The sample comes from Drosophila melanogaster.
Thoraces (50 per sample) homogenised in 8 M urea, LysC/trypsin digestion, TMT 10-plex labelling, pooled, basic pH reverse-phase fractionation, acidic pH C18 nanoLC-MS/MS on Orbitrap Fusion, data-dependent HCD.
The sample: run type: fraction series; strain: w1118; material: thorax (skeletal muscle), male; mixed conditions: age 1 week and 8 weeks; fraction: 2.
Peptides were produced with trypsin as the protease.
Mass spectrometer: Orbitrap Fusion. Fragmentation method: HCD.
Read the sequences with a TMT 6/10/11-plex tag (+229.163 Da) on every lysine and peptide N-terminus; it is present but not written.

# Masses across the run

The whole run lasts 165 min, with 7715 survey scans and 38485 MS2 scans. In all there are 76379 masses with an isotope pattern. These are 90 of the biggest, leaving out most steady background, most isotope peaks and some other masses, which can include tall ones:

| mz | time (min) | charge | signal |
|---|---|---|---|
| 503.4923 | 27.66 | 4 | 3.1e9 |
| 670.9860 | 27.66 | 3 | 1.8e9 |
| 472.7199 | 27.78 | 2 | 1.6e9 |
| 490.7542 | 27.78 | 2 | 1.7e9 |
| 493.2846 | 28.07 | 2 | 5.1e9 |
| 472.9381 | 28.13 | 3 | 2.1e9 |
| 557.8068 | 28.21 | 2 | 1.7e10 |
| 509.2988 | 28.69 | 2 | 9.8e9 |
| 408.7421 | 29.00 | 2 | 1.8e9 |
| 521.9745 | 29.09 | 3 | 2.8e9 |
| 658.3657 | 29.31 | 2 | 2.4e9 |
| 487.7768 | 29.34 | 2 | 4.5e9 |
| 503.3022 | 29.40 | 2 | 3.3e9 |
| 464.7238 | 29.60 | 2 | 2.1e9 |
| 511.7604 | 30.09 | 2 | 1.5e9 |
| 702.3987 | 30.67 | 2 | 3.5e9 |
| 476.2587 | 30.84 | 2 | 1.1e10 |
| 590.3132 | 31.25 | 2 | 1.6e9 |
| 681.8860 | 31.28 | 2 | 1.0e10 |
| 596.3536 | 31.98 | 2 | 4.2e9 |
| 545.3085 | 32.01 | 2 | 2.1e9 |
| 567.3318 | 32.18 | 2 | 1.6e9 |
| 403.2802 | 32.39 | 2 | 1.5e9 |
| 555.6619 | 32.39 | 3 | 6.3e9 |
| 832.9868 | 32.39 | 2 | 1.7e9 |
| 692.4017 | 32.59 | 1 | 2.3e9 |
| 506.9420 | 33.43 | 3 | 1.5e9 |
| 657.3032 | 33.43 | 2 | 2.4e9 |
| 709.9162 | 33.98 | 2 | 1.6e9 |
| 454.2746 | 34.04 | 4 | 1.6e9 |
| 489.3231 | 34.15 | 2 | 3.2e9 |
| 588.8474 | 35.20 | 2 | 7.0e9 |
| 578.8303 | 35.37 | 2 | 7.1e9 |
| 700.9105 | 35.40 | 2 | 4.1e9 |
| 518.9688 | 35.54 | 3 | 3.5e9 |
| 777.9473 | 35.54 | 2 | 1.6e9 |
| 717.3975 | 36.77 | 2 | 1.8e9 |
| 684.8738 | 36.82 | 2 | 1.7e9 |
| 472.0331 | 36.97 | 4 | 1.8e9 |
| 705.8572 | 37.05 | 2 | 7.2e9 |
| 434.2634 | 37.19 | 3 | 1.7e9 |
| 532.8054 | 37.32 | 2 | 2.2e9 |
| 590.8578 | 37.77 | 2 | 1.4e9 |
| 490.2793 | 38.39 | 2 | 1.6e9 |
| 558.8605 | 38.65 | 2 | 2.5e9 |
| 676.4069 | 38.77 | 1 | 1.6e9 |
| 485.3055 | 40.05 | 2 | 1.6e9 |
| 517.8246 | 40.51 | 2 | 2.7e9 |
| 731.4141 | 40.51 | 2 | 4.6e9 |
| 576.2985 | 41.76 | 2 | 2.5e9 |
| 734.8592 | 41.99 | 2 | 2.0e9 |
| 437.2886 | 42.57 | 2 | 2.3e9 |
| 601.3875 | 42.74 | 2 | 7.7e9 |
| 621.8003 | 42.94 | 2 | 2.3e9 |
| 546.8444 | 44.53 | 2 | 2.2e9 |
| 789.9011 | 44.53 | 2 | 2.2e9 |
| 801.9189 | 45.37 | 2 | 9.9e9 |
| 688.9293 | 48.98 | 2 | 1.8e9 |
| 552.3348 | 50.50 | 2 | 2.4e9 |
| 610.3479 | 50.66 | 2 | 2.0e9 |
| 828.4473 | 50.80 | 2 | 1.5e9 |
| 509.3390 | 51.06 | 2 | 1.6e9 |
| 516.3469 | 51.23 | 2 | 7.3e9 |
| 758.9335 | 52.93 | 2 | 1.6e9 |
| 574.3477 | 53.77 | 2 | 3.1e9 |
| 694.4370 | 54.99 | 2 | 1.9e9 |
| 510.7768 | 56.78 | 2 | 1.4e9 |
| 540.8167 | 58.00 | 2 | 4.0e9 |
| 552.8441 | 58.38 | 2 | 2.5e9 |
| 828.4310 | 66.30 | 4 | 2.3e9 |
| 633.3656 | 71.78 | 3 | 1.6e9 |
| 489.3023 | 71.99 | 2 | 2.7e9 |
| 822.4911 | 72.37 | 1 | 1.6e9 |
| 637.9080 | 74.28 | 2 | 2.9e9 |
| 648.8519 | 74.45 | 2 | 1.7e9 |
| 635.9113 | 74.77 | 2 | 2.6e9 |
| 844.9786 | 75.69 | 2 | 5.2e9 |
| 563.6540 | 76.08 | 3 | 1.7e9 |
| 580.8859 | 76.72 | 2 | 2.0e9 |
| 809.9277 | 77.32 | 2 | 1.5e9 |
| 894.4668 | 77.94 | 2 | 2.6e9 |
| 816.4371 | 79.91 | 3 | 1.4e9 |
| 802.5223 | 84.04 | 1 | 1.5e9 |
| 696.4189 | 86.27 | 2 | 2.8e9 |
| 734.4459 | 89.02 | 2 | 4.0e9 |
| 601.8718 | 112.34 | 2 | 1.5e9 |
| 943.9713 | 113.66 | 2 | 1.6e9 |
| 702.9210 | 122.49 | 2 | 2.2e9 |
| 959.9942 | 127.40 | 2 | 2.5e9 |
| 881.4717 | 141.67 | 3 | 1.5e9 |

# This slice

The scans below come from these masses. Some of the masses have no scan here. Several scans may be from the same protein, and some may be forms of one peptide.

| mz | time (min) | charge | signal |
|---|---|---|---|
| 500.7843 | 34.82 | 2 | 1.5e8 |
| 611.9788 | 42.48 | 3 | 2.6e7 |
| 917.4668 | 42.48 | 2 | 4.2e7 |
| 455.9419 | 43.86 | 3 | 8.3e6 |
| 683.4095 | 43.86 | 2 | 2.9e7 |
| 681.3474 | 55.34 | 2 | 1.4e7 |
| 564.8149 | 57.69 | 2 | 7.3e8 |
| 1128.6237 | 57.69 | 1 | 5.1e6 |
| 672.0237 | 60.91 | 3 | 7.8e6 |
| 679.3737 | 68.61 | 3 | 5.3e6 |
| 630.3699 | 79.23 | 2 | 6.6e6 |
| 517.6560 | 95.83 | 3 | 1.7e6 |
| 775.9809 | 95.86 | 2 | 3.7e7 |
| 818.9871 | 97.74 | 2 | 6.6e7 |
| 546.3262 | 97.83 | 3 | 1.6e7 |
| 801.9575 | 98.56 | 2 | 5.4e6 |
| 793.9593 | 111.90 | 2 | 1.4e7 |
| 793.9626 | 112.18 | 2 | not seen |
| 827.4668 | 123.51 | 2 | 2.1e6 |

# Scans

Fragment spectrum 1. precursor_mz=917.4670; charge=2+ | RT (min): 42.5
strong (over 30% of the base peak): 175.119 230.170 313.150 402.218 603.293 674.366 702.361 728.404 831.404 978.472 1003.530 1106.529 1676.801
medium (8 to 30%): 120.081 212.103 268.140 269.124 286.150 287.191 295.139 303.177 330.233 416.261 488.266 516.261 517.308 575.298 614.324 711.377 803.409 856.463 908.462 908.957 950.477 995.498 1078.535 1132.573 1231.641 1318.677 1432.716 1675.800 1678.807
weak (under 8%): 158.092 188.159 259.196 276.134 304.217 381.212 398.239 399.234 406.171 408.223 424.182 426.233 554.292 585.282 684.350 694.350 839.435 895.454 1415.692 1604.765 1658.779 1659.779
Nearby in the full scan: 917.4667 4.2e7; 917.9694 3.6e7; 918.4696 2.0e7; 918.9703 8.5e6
Ion assignments: Imm-F at 120.08 | y1-NH3 at 158.09 | y1 at 175.12 | internal PN at 212.10 | whole tag at 230.17 | a1 at 259.20 | internal FQ at 276.13 | y2-NH3 at 286.15 | b1 at 287.19 | internal PNT-H2O at 295.14 | y2 at 303.18 | internal PNT at 313.15 | y3-NH3 at 399.23 | b2 at 402.22 | y3 at 416.26 | internal PNTI at 426.23 | a3 at 488.27 | b3 at 516.26 | y4 at 517.31 | internal PNTIQ at 554.29 | a4 at 575.30 | b4-H2O at 585.28 | b4 at 603.29 | y5-NH3 at 614.32 | a5 at 674.37 | b5-H2O at 684.35 | b5 at 702.36 | y6-NH3 at 711.38 | y6 at 728.40 | a6 at 803.41 | b6 at 831.40 | y7-NH3 at 839.44 | y7 at 856.46 | p-H2O++ at 908.46 | p-NH3++ at 908.96 | a7 at 950.48 | b7 at 978.47 | y8 at 1003.53 | a8 at 1078.54 | b8 at 1106.53 | y9 at 1132.57 | y10 at 1231.64 | y11 at 1318.68 | y12-NH3 at 1415.69 | y12 at 1432.72
Best candidate: GDNSVEFQPNTIQR (confidence 99%)

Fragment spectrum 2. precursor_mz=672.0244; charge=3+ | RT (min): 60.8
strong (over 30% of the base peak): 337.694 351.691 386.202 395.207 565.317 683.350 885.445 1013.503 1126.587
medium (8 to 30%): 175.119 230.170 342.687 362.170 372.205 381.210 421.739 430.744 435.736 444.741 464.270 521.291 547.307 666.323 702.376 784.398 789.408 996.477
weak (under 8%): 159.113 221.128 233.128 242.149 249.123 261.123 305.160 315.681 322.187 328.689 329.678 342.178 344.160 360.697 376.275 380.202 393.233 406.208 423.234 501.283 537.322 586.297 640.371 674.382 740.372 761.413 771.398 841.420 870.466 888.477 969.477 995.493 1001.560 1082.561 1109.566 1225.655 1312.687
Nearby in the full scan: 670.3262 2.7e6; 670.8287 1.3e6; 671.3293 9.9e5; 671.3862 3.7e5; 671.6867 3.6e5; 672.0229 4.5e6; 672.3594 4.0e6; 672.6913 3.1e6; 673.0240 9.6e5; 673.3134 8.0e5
Ion assignments: y1 at 175.12 | internal TF-CO at 221.13 | whole tag at 230.17 | internal PY-CO at 233.13 | internal LQ at 242.15 | internal TF at 249.12 | internal PY at 261.12 | y2-NH3 at 305.16 | y2 at 322.19 | y5++ at 342.18 | b4-H2O++ at 342.69 | internal TPY-H2O at 344.16 | b4++ at 351.69 | internal TPY at 362.17 | b5-H2O++ at 386.20 | b1 at 393.23 | b5++ at 395.21 | y3-NH3 at 406.21 | y3 at 423.23 | b6-H2O++ at 435.74 | b6++ at 444.74 | b2 at 464.27 | b7++ at 501.28 | a3 at 537.32 | b3-H2O at 547.31 | b3 at 565.32 | y4 at 586.30 | y5-NH3 at 666.32 | a4 at 674.38 | y5 at 683.35 | b4 at 702.38 | a5 at 761.41 | b5-H2O at 771.40 | y6 at 784.40 | b5 at 789.41 | b6-H2O at 870.47 | y7 at 885.45 | b6 at 888.48 | y8-H2O at 995.49 | y8-NH3 at 996.48 | b7 at 1001.56 | y8 at 1013.50 | y9-NH3 at 1109.57 | y9 at 1126.59 | y10 at 1225.66 | y11 at 1312.69
Best candidate: YATHSVLQTTPYTFR (confidence 99%)

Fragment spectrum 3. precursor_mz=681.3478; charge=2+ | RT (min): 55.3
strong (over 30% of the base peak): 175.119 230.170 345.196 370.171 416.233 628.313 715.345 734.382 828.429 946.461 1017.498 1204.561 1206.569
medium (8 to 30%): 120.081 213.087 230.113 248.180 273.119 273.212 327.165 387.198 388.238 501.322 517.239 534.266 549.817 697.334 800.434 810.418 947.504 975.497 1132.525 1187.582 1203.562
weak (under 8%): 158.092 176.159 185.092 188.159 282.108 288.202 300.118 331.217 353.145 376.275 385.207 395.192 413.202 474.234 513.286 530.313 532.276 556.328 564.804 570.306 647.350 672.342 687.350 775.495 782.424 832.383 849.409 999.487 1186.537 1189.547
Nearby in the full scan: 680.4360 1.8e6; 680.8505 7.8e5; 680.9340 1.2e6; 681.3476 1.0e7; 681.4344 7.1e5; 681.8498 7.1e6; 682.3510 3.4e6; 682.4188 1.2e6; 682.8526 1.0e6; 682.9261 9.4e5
Ion assignments: Imm-F at 120.08 | y1-NH3 at 158.09 | y1 at 175.12 | internal PD-CO at 185.09 | internal PD at 213.09 | whole tag at 230.17 | y2-NH3 at 273.12 | internal PDS-H2O at 282.11 | internal PDS at 300.12 | b1 at 345.20 | y3-NH3 at 370.17 | y3 at 387.20 | a2 at 388.24 | internal PDSI at 413.20 | b2 at 416.23 | b3 at 513.29 | y4-NH3 at 517.24 | y4 at 534.27 | b4 at 628.31 | y5 at 647.35 | p-H2O++ at 672.34 | a5 at 687.35 | b5-H2O at 697.33 | b5 at 715.35 | y6 at 734.38 | a6 at 800.43 | b6-H2O at 810.42 | b6 at 828.43 | y7-NH3 at 832.38 | y7 at 849.41 | y8 at 946.46 | a7 at 947.50 | b7 at 975.50 | y9-H2O at 999.49 | y9 at 1017.50 | b9 at 1187.58
Best candidate: DAPDSIFPDR (confidence 99%)

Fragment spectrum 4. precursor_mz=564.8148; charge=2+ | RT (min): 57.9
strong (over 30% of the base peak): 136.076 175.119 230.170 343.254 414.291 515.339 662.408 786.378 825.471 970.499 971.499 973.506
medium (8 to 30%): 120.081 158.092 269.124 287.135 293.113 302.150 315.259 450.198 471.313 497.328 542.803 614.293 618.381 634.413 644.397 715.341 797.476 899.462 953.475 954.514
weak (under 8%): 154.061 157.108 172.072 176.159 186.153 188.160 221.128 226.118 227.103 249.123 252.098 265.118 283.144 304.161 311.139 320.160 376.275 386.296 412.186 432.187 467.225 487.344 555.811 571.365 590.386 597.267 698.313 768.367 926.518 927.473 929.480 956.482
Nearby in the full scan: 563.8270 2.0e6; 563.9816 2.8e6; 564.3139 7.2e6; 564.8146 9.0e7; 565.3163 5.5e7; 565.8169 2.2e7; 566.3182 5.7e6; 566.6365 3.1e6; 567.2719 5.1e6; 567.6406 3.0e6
Ion assignments: Imm-F at 120.08 | Imm-Y at 136.08 | y1-H2O at 157.11 | y1-NH3 at 158.09 | y1 at 175.12 | internal TF-CO at 221.13 | whole tag at 230.17 | internal TF at 249.12 | internal YE-CO at 265.12 | internal FY-CO at 283.14 | y2-NH3 at 287.14 | internal YE at 293.11 | internal ATF-H2O at 302.15 | y2 at 304.16 | internal FY at 311.14 | a1 at 315.26 | internal ATF at 320.16 | b1 at 343.25 | a2 at 386.30 | internal TFY at 412.19 | b2 at 414.29 | y3-NH3 at 450.20 | y3 at 467.23 | a3 at 487.34 | b3-H2O at 497.33 | b3 at 515.34 | p-H2O++ at 555.81 | y4-NH3 at 597.27 | y4 at 614.29 | a4 at 634.41 | b4-H2O at 644.40 | b4 at 662.41 | y5-NH3 at 698.31 | y5 at 715.34 | y6-H2O at 768.37 | y6 at 786.38 | a5 at 797.48 | b5 at 825.47 | a6 at 926.52 | b6 at 954.51
Best candidate: LATFYER (confidence 99%)

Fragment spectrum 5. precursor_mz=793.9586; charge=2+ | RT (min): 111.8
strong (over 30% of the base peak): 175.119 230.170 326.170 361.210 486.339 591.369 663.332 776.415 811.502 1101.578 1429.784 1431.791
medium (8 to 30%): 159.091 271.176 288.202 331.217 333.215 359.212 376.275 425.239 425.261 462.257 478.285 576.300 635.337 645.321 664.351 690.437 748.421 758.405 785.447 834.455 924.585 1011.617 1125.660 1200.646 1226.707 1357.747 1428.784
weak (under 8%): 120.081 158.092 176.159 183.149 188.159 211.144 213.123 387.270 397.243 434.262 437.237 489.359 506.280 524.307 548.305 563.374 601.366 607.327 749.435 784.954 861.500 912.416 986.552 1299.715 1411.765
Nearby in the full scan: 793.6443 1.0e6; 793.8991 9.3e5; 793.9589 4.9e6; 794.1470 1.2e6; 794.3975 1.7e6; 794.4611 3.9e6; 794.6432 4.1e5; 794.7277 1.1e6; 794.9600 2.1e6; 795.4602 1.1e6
Ion assignments: y1-NH3 at 158.09 | y1 at 175.12 | internal LP-CO at 183.15 | internal LP at 211.14 | whole tag at 230.17 | y2-NH3 at 271.18 | y2 at 288.20 | internal PID at 326.17 | a1 at 333.22 | b1 at 361.21 | y3 at 387.27 | internal PIDV at 425.24 | a2 at 434.26 | b2 at 462.26 | y4 at 486.34 | internal PIDVV at 524.31 | a3 at 548.31 | b3 at 576.30 | y5 at 601.37 | a4 at 635.34 | b4-H2O at 645.32 | b4 at 663.33 | a5 at 748.42 | b5-H2O at 758.41 | b5 at 776.42 | p-H2O++ at 784.95 | p-NH3++ at 785.45 | y7 at 811.50 | y8 at 924.59 | b7 at 986.55 | y9 at 1011.62 | b8 at 1101.58 | y10 at 1125.66 | b9 at 1200.65 | y11 at 1226.71 | b10 at 1299.72
Best candidate: MTNSLPIDVVLR (confidence 99%)

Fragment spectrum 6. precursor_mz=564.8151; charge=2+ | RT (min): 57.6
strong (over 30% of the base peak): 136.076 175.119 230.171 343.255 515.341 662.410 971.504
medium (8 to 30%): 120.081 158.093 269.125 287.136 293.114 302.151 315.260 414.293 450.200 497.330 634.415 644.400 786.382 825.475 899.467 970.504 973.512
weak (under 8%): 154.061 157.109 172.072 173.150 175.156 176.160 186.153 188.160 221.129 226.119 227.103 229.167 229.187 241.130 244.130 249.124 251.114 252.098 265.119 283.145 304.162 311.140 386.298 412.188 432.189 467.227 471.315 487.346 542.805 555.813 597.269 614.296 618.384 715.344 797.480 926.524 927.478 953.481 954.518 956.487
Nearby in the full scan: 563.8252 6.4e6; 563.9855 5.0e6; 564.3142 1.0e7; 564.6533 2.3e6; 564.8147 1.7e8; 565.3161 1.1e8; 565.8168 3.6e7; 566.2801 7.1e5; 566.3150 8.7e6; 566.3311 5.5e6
Same precursor as scan 4 and at about the same time. The peaks in common include that scan's b5, b6, y1, y2, y3, y4, y5 and y6.
Ion assignments: Imm-F at 120.08 | Imm-Y at 136.08 | y1-H2O at 157.11 | y1-NH3 at 158.09 | y1 at 175.12 | internal TF-CO at 221.13 | whole tag at 230.17 | internal TF at 249.12 | internal YE-CO at 265.12 | internal FY-CO at 283.15 | y2-NH3 at 287.14 | internal YE at 293.11 | y2 at 304.16 | internal FY at 311.14 | a1 at 315.26 | b1 at 343.26 | a2 at 386.30 | internal TFY at 412.19 | b2 at 414.29 | y3-NH3 at 450.20 | y3 at 467.23 | a3 at 487.35 | b3-H2O at 497.33 | b3 at 515.34 | p-H2O++ at 555.81 | y4-NH3 at 597.27 | y4 at 614.30 | a4 at 634.42 | b4-H2O at 644.40 | b4 at 662.41 | y5 at 715.34 | y6 at 786.38 | a5 at 797.48 | b5 at 825.48 | a6 at 926.52 | b6 at 954.52
Best candidate: LATFYER (confidence 99%)

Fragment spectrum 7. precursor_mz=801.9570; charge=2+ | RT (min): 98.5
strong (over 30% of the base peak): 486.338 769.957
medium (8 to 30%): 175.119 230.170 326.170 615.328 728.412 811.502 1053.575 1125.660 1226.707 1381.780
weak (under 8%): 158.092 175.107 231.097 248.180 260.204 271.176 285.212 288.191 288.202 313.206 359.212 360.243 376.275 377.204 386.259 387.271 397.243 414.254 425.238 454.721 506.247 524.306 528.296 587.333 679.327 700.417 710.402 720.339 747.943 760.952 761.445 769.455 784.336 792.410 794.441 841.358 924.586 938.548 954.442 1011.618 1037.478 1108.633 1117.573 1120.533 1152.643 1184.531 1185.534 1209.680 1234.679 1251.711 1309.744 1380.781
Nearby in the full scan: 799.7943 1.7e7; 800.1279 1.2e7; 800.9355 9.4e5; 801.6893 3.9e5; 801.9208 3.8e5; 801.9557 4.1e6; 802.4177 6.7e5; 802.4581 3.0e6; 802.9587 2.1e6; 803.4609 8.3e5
Compared with scan 5, the neutral mass is about 16.00 Da heavier. Recurring here: scan 5's y2, y3, y4, y7, y8, y9, y10 and y11. Shifted by that mass: that scan's b1 to 377.20, b4 to 679.33, b5 to 792.41, b8 to 1117.57.
Ion assignments: y1-NH3 at 158.09 | y1 at 175.12 | whole tag at 230.17 | y2-NH3 at 271.18 | y2 at 288.20 | internal PID at 326.17 | b1 at 377.20 | y3 at 387.27 | b2-CH4SO at 414.25 | internal PIDV at 425.24 | y4 at 486.34 | internal PIDVV at 524.31 | b3-CH4SO at 528.30 | b4-CH4SO at 615.33 | b4 at 679.33 | b5-CH4SO at 728.41 | p-CH4SO++ at 769.96 | b5 at 792.41 | y7 at 811.50 | y8 at 924.59 | b7-CH4SO at 938.55 | y9 at 1011.62 | b8-CH4SO at 1053.58 | y10-NH3 at 1108.63 | b8 at 1117.57 | y10 at 1125.66 | b9-CH4SO at 1152.64 | y11-NH3 at 1209.68 | y11 at 1226.71 | b10-CH4SO at 1251.71
Best candidate: M[Oxidation]TNSLPIDVVLR (confidence 99%)

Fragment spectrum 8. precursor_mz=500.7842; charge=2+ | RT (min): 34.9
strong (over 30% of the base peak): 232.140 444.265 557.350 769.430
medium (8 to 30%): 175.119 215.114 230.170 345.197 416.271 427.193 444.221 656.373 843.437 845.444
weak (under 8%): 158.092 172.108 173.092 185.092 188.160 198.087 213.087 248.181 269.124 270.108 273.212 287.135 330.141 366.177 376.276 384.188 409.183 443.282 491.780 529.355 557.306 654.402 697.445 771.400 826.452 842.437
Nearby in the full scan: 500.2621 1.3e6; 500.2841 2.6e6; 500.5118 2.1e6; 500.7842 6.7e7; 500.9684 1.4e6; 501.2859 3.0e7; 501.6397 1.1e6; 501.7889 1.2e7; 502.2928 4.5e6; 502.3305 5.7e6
Ion assignments: y1-NH3 at 158.09 | y1 at 175.12 | internal PD-CO at 185.09 | internal PD at 213.09 | y2-NH3 at 215.11 | whole tag at 230.17 | y2 at 232.14 | internal PDG at 270.11 | y3-NH3 at 330.14 | b1 at 345.20 | a2 at 416.27 | y4-NH3 at 427.19 | y4 at 444.22 | b2 at 444.27 | p-H2O++ at 491.78 | a3 at 529.36 | y5 at 557.31 | b3 at 557.35 | b4 at 654.40 | y6 at 656.37 | b5 at 769.43 | b6 at 826.45
Best candidate: DVIPDGR (confidence 99%)

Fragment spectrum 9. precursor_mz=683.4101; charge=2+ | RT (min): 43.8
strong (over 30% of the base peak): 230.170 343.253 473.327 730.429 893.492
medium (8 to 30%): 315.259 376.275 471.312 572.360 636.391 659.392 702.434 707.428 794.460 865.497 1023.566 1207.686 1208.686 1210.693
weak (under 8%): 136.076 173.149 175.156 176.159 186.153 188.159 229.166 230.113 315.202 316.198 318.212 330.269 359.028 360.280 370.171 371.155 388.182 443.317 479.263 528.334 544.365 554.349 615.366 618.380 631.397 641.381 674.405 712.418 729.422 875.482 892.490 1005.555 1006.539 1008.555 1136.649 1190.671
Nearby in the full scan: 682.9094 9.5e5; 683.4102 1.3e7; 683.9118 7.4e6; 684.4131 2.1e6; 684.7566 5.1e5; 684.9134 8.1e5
Ion assignments: Imm-Y at 136.08 | internal QT at 230.11 | whole tag at 230.17 | a1 at 315.26 | b1 at 343.25 | y1 at 376.28 | internal QTSA at 388.18 | a2 at 443.32 | b2 at 471.31 | y2 at 473.33 | a3 at 544.37 | b3-H2O at 554.35 | b3 at 572.36 | y3-H2O at 618.38 | a4 at 631.40 | y3 at 636.39 | b4-H2O at 641.38 | b4 at 659.39 | p-H2O++ at 674.41 | a5 at 702.43 | y4 at 707.43 | b5-H2O at 712.42 | b5 at 730.43 | y5 at 794.46 | a6 at 865.50 | b6-H2O at 875.48 | b6 at 893.49 | y7-H2O at 1005.56 | y7-NH3 at 1006.54 | y7 at 1023.57
Best candidate: LQTSAYPK (confidence 99%)

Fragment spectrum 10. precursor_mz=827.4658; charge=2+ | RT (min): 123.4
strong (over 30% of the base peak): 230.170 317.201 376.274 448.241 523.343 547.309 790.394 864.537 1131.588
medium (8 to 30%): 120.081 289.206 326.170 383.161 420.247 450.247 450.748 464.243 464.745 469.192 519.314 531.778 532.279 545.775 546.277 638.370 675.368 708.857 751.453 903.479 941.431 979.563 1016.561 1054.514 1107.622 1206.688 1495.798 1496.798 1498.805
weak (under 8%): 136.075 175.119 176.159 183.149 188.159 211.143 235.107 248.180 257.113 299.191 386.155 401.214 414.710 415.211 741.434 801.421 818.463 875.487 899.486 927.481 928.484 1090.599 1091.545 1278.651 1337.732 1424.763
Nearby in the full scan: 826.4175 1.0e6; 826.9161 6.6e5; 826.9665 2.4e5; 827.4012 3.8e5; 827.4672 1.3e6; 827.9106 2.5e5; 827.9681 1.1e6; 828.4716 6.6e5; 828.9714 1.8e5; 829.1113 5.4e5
Ion assignments: Imm-F at 120.08 | whole tag at 230.17 | a1 at 289.21 | b1 at 317.20 | y1 at 376.27 | a2 at 420.25 | b2 at 448.24 | a3 at 519.31 | y2 at 523.34 | b3 at 547.31 | y3 at 638.37 | b4 at 675.37 | y4 at 751.45 | b5 at 790.39 | p-H2O++ at 818.46 | y5 at 864.54 | a6 at 875.49 | b6 at 903.48 | y6 at 979.56 | b7 at 1016.56 | y7-NH3 at 1090.60 | y7 at 1107.62 | b8 at 1131.59 | y8 at 1206.69 | b9 at 1278.65 | y9 at 1337.73
Best candidate: SMVQDLLDFK (confidence 99%)

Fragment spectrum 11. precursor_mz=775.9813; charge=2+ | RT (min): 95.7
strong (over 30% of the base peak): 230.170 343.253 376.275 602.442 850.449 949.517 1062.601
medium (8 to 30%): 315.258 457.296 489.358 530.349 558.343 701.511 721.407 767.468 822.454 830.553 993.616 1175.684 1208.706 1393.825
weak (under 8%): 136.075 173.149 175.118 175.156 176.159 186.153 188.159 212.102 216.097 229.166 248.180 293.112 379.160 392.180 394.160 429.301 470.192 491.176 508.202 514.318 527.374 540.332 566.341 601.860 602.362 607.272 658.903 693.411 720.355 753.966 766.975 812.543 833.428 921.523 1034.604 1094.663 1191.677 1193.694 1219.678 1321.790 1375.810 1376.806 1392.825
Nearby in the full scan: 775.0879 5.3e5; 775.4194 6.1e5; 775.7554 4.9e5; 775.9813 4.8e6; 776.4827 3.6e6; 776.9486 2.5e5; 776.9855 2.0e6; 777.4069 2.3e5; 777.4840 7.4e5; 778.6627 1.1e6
Ion assignments: Imm-Y at 136.08 | internal NT at 216.10 | whole tag at 230.17 | internal YE at 293.11 | a1 at 315.26 | b1 at 343.25 | y1 at 376.28 | internal NTY at 379.16 | internal YEV at 392.18 | internal TYE at 394.16 | a2 at 429.30 | b2 at 457.30 | y2 at 489.36 | internal NTYE at 508.20 | a3 at 530.35 | b3-H2O at 540.33 | b3 at 558.34 | y3 at 602.44 | a4 at 693.41 | y4 at 701.51 | b4 at 721.41 | p-H2O++ at 766.98 | p-NH3++ at 767.47 | y5-H2O at 812.54 | a5 at 822.45 | y5 at 830.55 | b5-NH3 at 833.43 | b5 at 850.45 | a6 at 921.52 | b6 at 949.52 | y6 at 993.62 | a7 at 1034.60 | b7 at 1062.60 | y7 at 1094.66 | b8 at 1175.68 | y8-NH3 at 1191.68 | y8 at 1208.71
Best candidate: INTYEVLIK (confidence 99%)

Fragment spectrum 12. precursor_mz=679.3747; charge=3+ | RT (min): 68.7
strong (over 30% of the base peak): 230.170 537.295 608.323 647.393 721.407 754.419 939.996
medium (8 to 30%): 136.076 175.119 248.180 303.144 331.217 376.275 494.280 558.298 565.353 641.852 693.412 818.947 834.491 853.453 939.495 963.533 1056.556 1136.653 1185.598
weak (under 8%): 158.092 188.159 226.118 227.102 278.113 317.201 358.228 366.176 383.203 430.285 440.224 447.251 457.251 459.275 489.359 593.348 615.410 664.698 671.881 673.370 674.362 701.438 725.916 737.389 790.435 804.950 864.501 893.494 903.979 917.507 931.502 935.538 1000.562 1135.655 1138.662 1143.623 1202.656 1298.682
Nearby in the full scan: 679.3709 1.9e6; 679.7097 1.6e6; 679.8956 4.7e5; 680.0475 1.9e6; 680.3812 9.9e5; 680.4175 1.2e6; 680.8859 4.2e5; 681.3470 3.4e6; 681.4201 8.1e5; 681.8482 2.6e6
Ion assignments: Imm-Y at 136.08 | y1-NH3 at 158.09 | y1 at 175.12 | internal PQ at 226.12 | whole tag at 230.17 | internal YN at 278.11 | b1 at 331.22 | y3-NH3 at 383.20 | y4-NH3 at 440.22 | y8-NH3++ at 447.25 | y4 at 457.25 | b2 at 494.28 | y9++ at 537.30 | y5 at 558.30 | b3 at 608.32 | b8++ at 641.85 | p-H2O+++ at 673.37 | a4 at 693.41 | b4 at 721.41 | y7-NH3 at 737.39 | y7 at 754.42 | b11++ at 790.44 | b12++ at 818.95 | b5 at 834.49 | y14++ at 853.45 | y8-NH3 at 893.49 | b14++ at 931.50 | a6 at 935.54 | b6 at 963.53 | y9-NH3 at 1056.56 | y10-NH3 at 1185.60 | y11-NH3 at 1298.68
Best candidate: TYNLLEYRPVTGPQR (confidence 99%)

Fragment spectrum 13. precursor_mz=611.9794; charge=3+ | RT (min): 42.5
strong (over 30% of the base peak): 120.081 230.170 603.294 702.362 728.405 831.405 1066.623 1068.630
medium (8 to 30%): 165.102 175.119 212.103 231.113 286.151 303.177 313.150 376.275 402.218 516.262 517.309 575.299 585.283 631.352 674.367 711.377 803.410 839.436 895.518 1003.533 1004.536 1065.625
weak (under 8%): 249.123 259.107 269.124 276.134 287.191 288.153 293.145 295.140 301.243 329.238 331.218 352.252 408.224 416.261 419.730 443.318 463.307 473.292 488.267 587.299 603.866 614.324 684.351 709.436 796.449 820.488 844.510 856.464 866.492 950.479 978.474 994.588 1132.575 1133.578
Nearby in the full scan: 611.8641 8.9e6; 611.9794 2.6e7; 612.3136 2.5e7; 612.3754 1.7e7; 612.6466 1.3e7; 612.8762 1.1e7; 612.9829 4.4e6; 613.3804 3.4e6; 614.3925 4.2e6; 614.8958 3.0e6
The same neutral mass as scan 1, at another charge and at about the same time. The peaks in common include scan 1's y1, y2, y3, y4, y6, y7, y8 and y9.
Ion assignments: Imm-F at 120.08 | y1 at 175.12 | internal PN at 212.10 | whole tag at 230.17 | internal FQ at 276.13 | y2-NH3 at 286.15 | b1 at 287.19 | internal PNT-H2O at 295.14 | y2 at 303.18 | internal PNT at 313.15 | b2 at 402.22 | y3 at 416.26 | y7-H2O++ at 419.73 | a3 at 488.27 | b3 at 516.26 | y4 at 517.31 | a4 at 575.30 | b4-H2O at 585.28 | b4 at 603.29 | y5-NH3 at 614.32 | y5 at 631.35 | a5 at 674.37 | b5-H2O at 684.35 | b5 at 702.36 | y6-NH3 at 711.38 | y6 at 728.41 | a6 at 803.41 | b6 at 831.41 | y7-NH3 at 839.44 | y7 at 856.46 | a7 at 950.48 | b7 at 978.47 | y8 at 1003.53 | y8 isotope at 1004.54 | y9 at 1132.58 | y9 isotope at 1133.58
Best candidate: GDNSVEFQPNTIQR (confidence 99%)

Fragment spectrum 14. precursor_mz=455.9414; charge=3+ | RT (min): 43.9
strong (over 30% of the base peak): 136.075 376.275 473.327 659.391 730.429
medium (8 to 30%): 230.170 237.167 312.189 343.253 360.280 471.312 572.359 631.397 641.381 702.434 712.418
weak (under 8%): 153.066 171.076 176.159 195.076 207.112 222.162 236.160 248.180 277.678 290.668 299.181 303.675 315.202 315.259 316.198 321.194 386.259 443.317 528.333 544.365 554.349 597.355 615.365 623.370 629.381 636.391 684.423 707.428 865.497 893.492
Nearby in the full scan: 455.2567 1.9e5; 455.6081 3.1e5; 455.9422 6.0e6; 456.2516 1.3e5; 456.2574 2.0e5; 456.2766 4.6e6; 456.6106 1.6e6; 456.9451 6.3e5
Same neutral mass as scan 9, at another charge and at about the same time. Recurring here: scan 9's b3, b4, b5, b6, y1, y2, y3 and y4.
Ion assignments: Imm-Y at 136.08 | whole tag at 230.17 | y2++ at 237.17 | a1 at 315.26 | b1 at 343.25 | y1 at 376.28 | a2 at 443.32 | b2 at 471.31 | y2 at 473.33 | a3 at 544.37 | b3-H2O at 554.35 | b3 at 572.36 | a4 at 631.40 | y3 at 636.39 | b4-H2O at 641.38 | b4 at 659.39 | a5 at 702.43 | y4 at 707.43 | b5-H2O at 712.42 | b5 at 730.43 | a6 at 865.50 | b6 at 893.49
Best candidate: LQTSAYPK (confidence 99%)

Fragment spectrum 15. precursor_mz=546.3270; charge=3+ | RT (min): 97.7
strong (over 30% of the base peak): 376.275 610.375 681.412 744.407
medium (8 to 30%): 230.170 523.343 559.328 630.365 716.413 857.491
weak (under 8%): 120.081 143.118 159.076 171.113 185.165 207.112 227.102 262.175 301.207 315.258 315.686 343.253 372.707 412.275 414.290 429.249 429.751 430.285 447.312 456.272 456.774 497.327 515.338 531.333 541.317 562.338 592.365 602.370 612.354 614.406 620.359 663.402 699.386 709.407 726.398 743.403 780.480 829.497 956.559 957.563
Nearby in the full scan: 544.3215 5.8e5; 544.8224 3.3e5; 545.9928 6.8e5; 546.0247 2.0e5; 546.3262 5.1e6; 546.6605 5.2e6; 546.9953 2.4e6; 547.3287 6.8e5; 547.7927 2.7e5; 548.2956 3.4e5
Ion assignments: Imm-F at 120.08 | internal VA-CO at 143.12 | internal AS at 159.08 | internal VA at 171.11 | whole tag at 230.17 | y2++ at 262.18 | a1 at 315.26 | b1 at 343.25 | y1 at 376.28 | b2-H2O at 412.28 | b2 at 430.29 | y2 at 523.34 | a3 at 531.33 | b3-H2O at 541.32 | b3 at 559.33 | y3-H2O at 592.37 | a4 at 602.37 | y3 at 610.38 | b4-H2O at 612.35 | b4 at 630.37 | y4-H2O at 663.40 | y4 at 681.41 | a5 at 716.41 | b5-H2O at 726.40 | b5 at 744.41 | y5 at 780.48 | a6 at 829.50 | b6 at 857.49 | b7 at 956.56 | b7 isotope at 957.56
Best candidate: ISEANLVASFK (confidence 99%)

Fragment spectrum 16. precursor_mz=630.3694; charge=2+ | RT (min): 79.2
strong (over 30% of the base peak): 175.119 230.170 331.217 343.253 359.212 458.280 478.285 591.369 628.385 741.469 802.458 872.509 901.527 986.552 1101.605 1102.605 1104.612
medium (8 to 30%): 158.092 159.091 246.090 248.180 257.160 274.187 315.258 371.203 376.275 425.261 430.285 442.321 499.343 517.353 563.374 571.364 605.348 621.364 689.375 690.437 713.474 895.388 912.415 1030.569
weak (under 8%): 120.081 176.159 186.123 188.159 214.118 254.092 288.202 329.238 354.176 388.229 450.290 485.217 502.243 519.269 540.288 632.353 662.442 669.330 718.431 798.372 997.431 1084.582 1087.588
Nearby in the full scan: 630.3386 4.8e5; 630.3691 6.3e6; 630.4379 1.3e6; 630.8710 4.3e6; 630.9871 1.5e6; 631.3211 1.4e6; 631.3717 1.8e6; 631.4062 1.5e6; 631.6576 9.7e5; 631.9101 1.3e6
Ion assignments: y1-NH3 at 158.09 | y1 at 175.12 | internal NV-CO at 186.12 | internal NV at 214.12 | whole tag at 230.17 | internal MN at 246.09 | y2-NH3 at 257.16 | y2 at 274.19 | a1 at 331.22 | b1 at 359.21 | y3-NH3 at 371.20 | y3 at 388.23 | a2 at 430.29 | b2 at 458.28 | y4-NH3 at 502.24 | y4 at 519.27 | b3 at 571.36 | p-H2O++ at 621.36 | b4 at 628.39 | y5 at 632.35 | y6 at 689.38 | a5 at 713.47 | b5 at 741.47 | y7 at 802.46 | b6 at 872.51 | y8 at 901.53 | b7 at 986.55
Best candidate: EVLGIMNVR (confidence 99%)

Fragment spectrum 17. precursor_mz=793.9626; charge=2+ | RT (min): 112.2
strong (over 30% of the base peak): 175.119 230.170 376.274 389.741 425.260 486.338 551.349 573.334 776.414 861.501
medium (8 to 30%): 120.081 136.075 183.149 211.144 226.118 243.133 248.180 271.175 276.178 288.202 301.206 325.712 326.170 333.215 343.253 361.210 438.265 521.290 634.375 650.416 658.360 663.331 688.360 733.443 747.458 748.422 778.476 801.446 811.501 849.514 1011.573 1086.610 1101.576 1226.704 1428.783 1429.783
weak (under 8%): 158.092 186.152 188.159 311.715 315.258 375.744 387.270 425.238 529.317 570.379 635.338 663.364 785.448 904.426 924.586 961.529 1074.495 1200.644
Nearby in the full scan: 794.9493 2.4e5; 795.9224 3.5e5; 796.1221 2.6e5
Same precursor as scan 5 and at about the same time. The peaks in common include that scan's b9, y1, y2, y3, y4, y7, y8 and y11.
Ion assignments: y1-NH3 at 158.09 | y1 at 175.12 | whole tag at 230.17 | y2-NH3 at 271.18 | y2 at 288.20 | internal PID at 326.17 | a1 at 333.22 | b1 at 361.21 | y3 at 387.27 | internal PIDV at 425.24 | y4 at 486.34 | a4 at 635.34 | b4 at 663.33 | a5 at 748.42 | b5 at 776.41 | p-NH3++ at 785.45 | y7 at 811.50 | y8 at 924.59 | b8 at 1101.58 | b9 at 1200.64 | y11 at 1226.70
Best candidate: MTNSLPIDVVLR (confidence 99%)

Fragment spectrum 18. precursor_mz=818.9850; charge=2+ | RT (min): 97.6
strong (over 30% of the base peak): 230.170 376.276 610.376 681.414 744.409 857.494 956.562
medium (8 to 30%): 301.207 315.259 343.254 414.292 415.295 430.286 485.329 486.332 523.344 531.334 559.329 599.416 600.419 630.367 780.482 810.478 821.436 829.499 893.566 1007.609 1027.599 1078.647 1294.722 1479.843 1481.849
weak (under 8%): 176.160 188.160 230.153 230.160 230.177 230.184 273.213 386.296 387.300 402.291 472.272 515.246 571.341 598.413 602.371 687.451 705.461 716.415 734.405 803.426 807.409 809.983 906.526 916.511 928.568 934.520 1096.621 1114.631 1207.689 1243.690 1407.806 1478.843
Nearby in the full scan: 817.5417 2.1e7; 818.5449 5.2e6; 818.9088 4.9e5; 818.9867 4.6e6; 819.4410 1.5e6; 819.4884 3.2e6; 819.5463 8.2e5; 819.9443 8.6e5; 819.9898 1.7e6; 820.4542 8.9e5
Same neutral mass as scan 15, at another charge and at about the same time. The peaks in common include that scan's b5, b6, b7, y1, y2, y3, y4 and y5.
Ion assignments: whole tag at 230.17 | a1 at 315.26 | b1 at 343.25 | y1 at 376.28 | a2 at 402.29 | b2 at 430.29 | y2 at 523.34 | a3 at 531.33 | b3 at 559.33 | a4 at 602.37 | y3 at 610.38 | b4 at 630.37 | y4 at 681.41 | a5 at 716.42 | b5 at 744.41 | y5 at 780.48 | p-H2O++ at 809.98 | p-NH3++ at 810.48 | a6 at 829.50 | b6 at 857.49 | y6 at 893.57 | a7 at 928.57 | b7 at 956.56 | y7 at 1007.61 | b8 at 1027.60 | y8 at 1078.65 | b9-H2O at 1096.62 | b9 at 1114.63 | y9 at 1207.69 | b10-H2O at 1243.69 | y10 at 1294.72
Best candidate: ISEANLVASFK (confidence 99%)

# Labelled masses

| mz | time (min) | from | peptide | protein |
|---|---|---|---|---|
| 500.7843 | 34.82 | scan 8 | DVIPDGR | TppII |
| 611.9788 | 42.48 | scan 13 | GDNSVEFQPNTIQR | TppII |
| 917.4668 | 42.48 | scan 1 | GDNSVEFQPNTIQR | TppII |
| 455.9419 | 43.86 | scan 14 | LQTSAYPK | Apoltp |
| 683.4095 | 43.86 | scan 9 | LQTSAYPK | Apoltp |
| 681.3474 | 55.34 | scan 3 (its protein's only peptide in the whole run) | DAPDSIFPDR | nompA (rests on one peptide) |
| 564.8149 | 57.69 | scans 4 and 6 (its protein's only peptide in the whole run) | LATFYER | Vha68-1 (rests on one peptide) |
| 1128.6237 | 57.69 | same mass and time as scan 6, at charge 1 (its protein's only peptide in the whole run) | LATFYER | Vha68-1 (rests on one peptide) |
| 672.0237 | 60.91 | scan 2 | YATHSVLQTTPYTFR | Apoltp |
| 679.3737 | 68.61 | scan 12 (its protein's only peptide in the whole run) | TYNLLEYRPVTGPQR | Ctr1A (rests on one peptide) |
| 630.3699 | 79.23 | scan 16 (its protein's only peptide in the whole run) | EVLGIMNVR | CG3149 (rests on one peptide) |
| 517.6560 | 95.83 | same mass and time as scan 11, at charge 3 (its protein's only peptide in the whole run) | INTYEVLIK | IP19903p (C6SV36) (rests on one peptide) |
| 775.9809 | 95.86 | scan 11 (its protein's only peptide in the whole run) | INTYEVLIK | IP19903p (C6SV36) (rests on one peptide) |
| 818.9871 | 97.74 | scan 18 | ISEANLVASFK | TppII |
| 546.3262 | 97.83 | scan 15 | ISEANLVASFK | TppII |
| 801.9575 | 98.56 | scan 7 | M[Oxidation]TNSLPIDVVLR | Apoltp |
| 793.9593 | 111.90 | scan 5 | MTNSLPIDVVLR | Apoltp |
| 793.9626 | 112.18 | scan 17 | MTNSLPIDVVLR | Apoltp |
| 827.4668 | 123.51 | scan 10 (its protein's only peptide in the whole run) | SMVQDLLDFK | Cul4 (rests on one peptide) |

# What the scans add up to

- Scans 1, 8, 13, 15 and 18: 3 peptides of Tripeptidyl-peptidase 2 (TppII, Q9V6K1). These scans cover residues 759-772, 926-932 and 1018-1028 of its 1441 residues.
- Scans 2, 5, 7, 9, 14 and 17: 3 peptides of Apolipoprotein lipid transfer particle (Apoltp, Q7KTG2). These scans cover residues 239-253, 1283-1290 and 2386-2397 of its 4333 residues.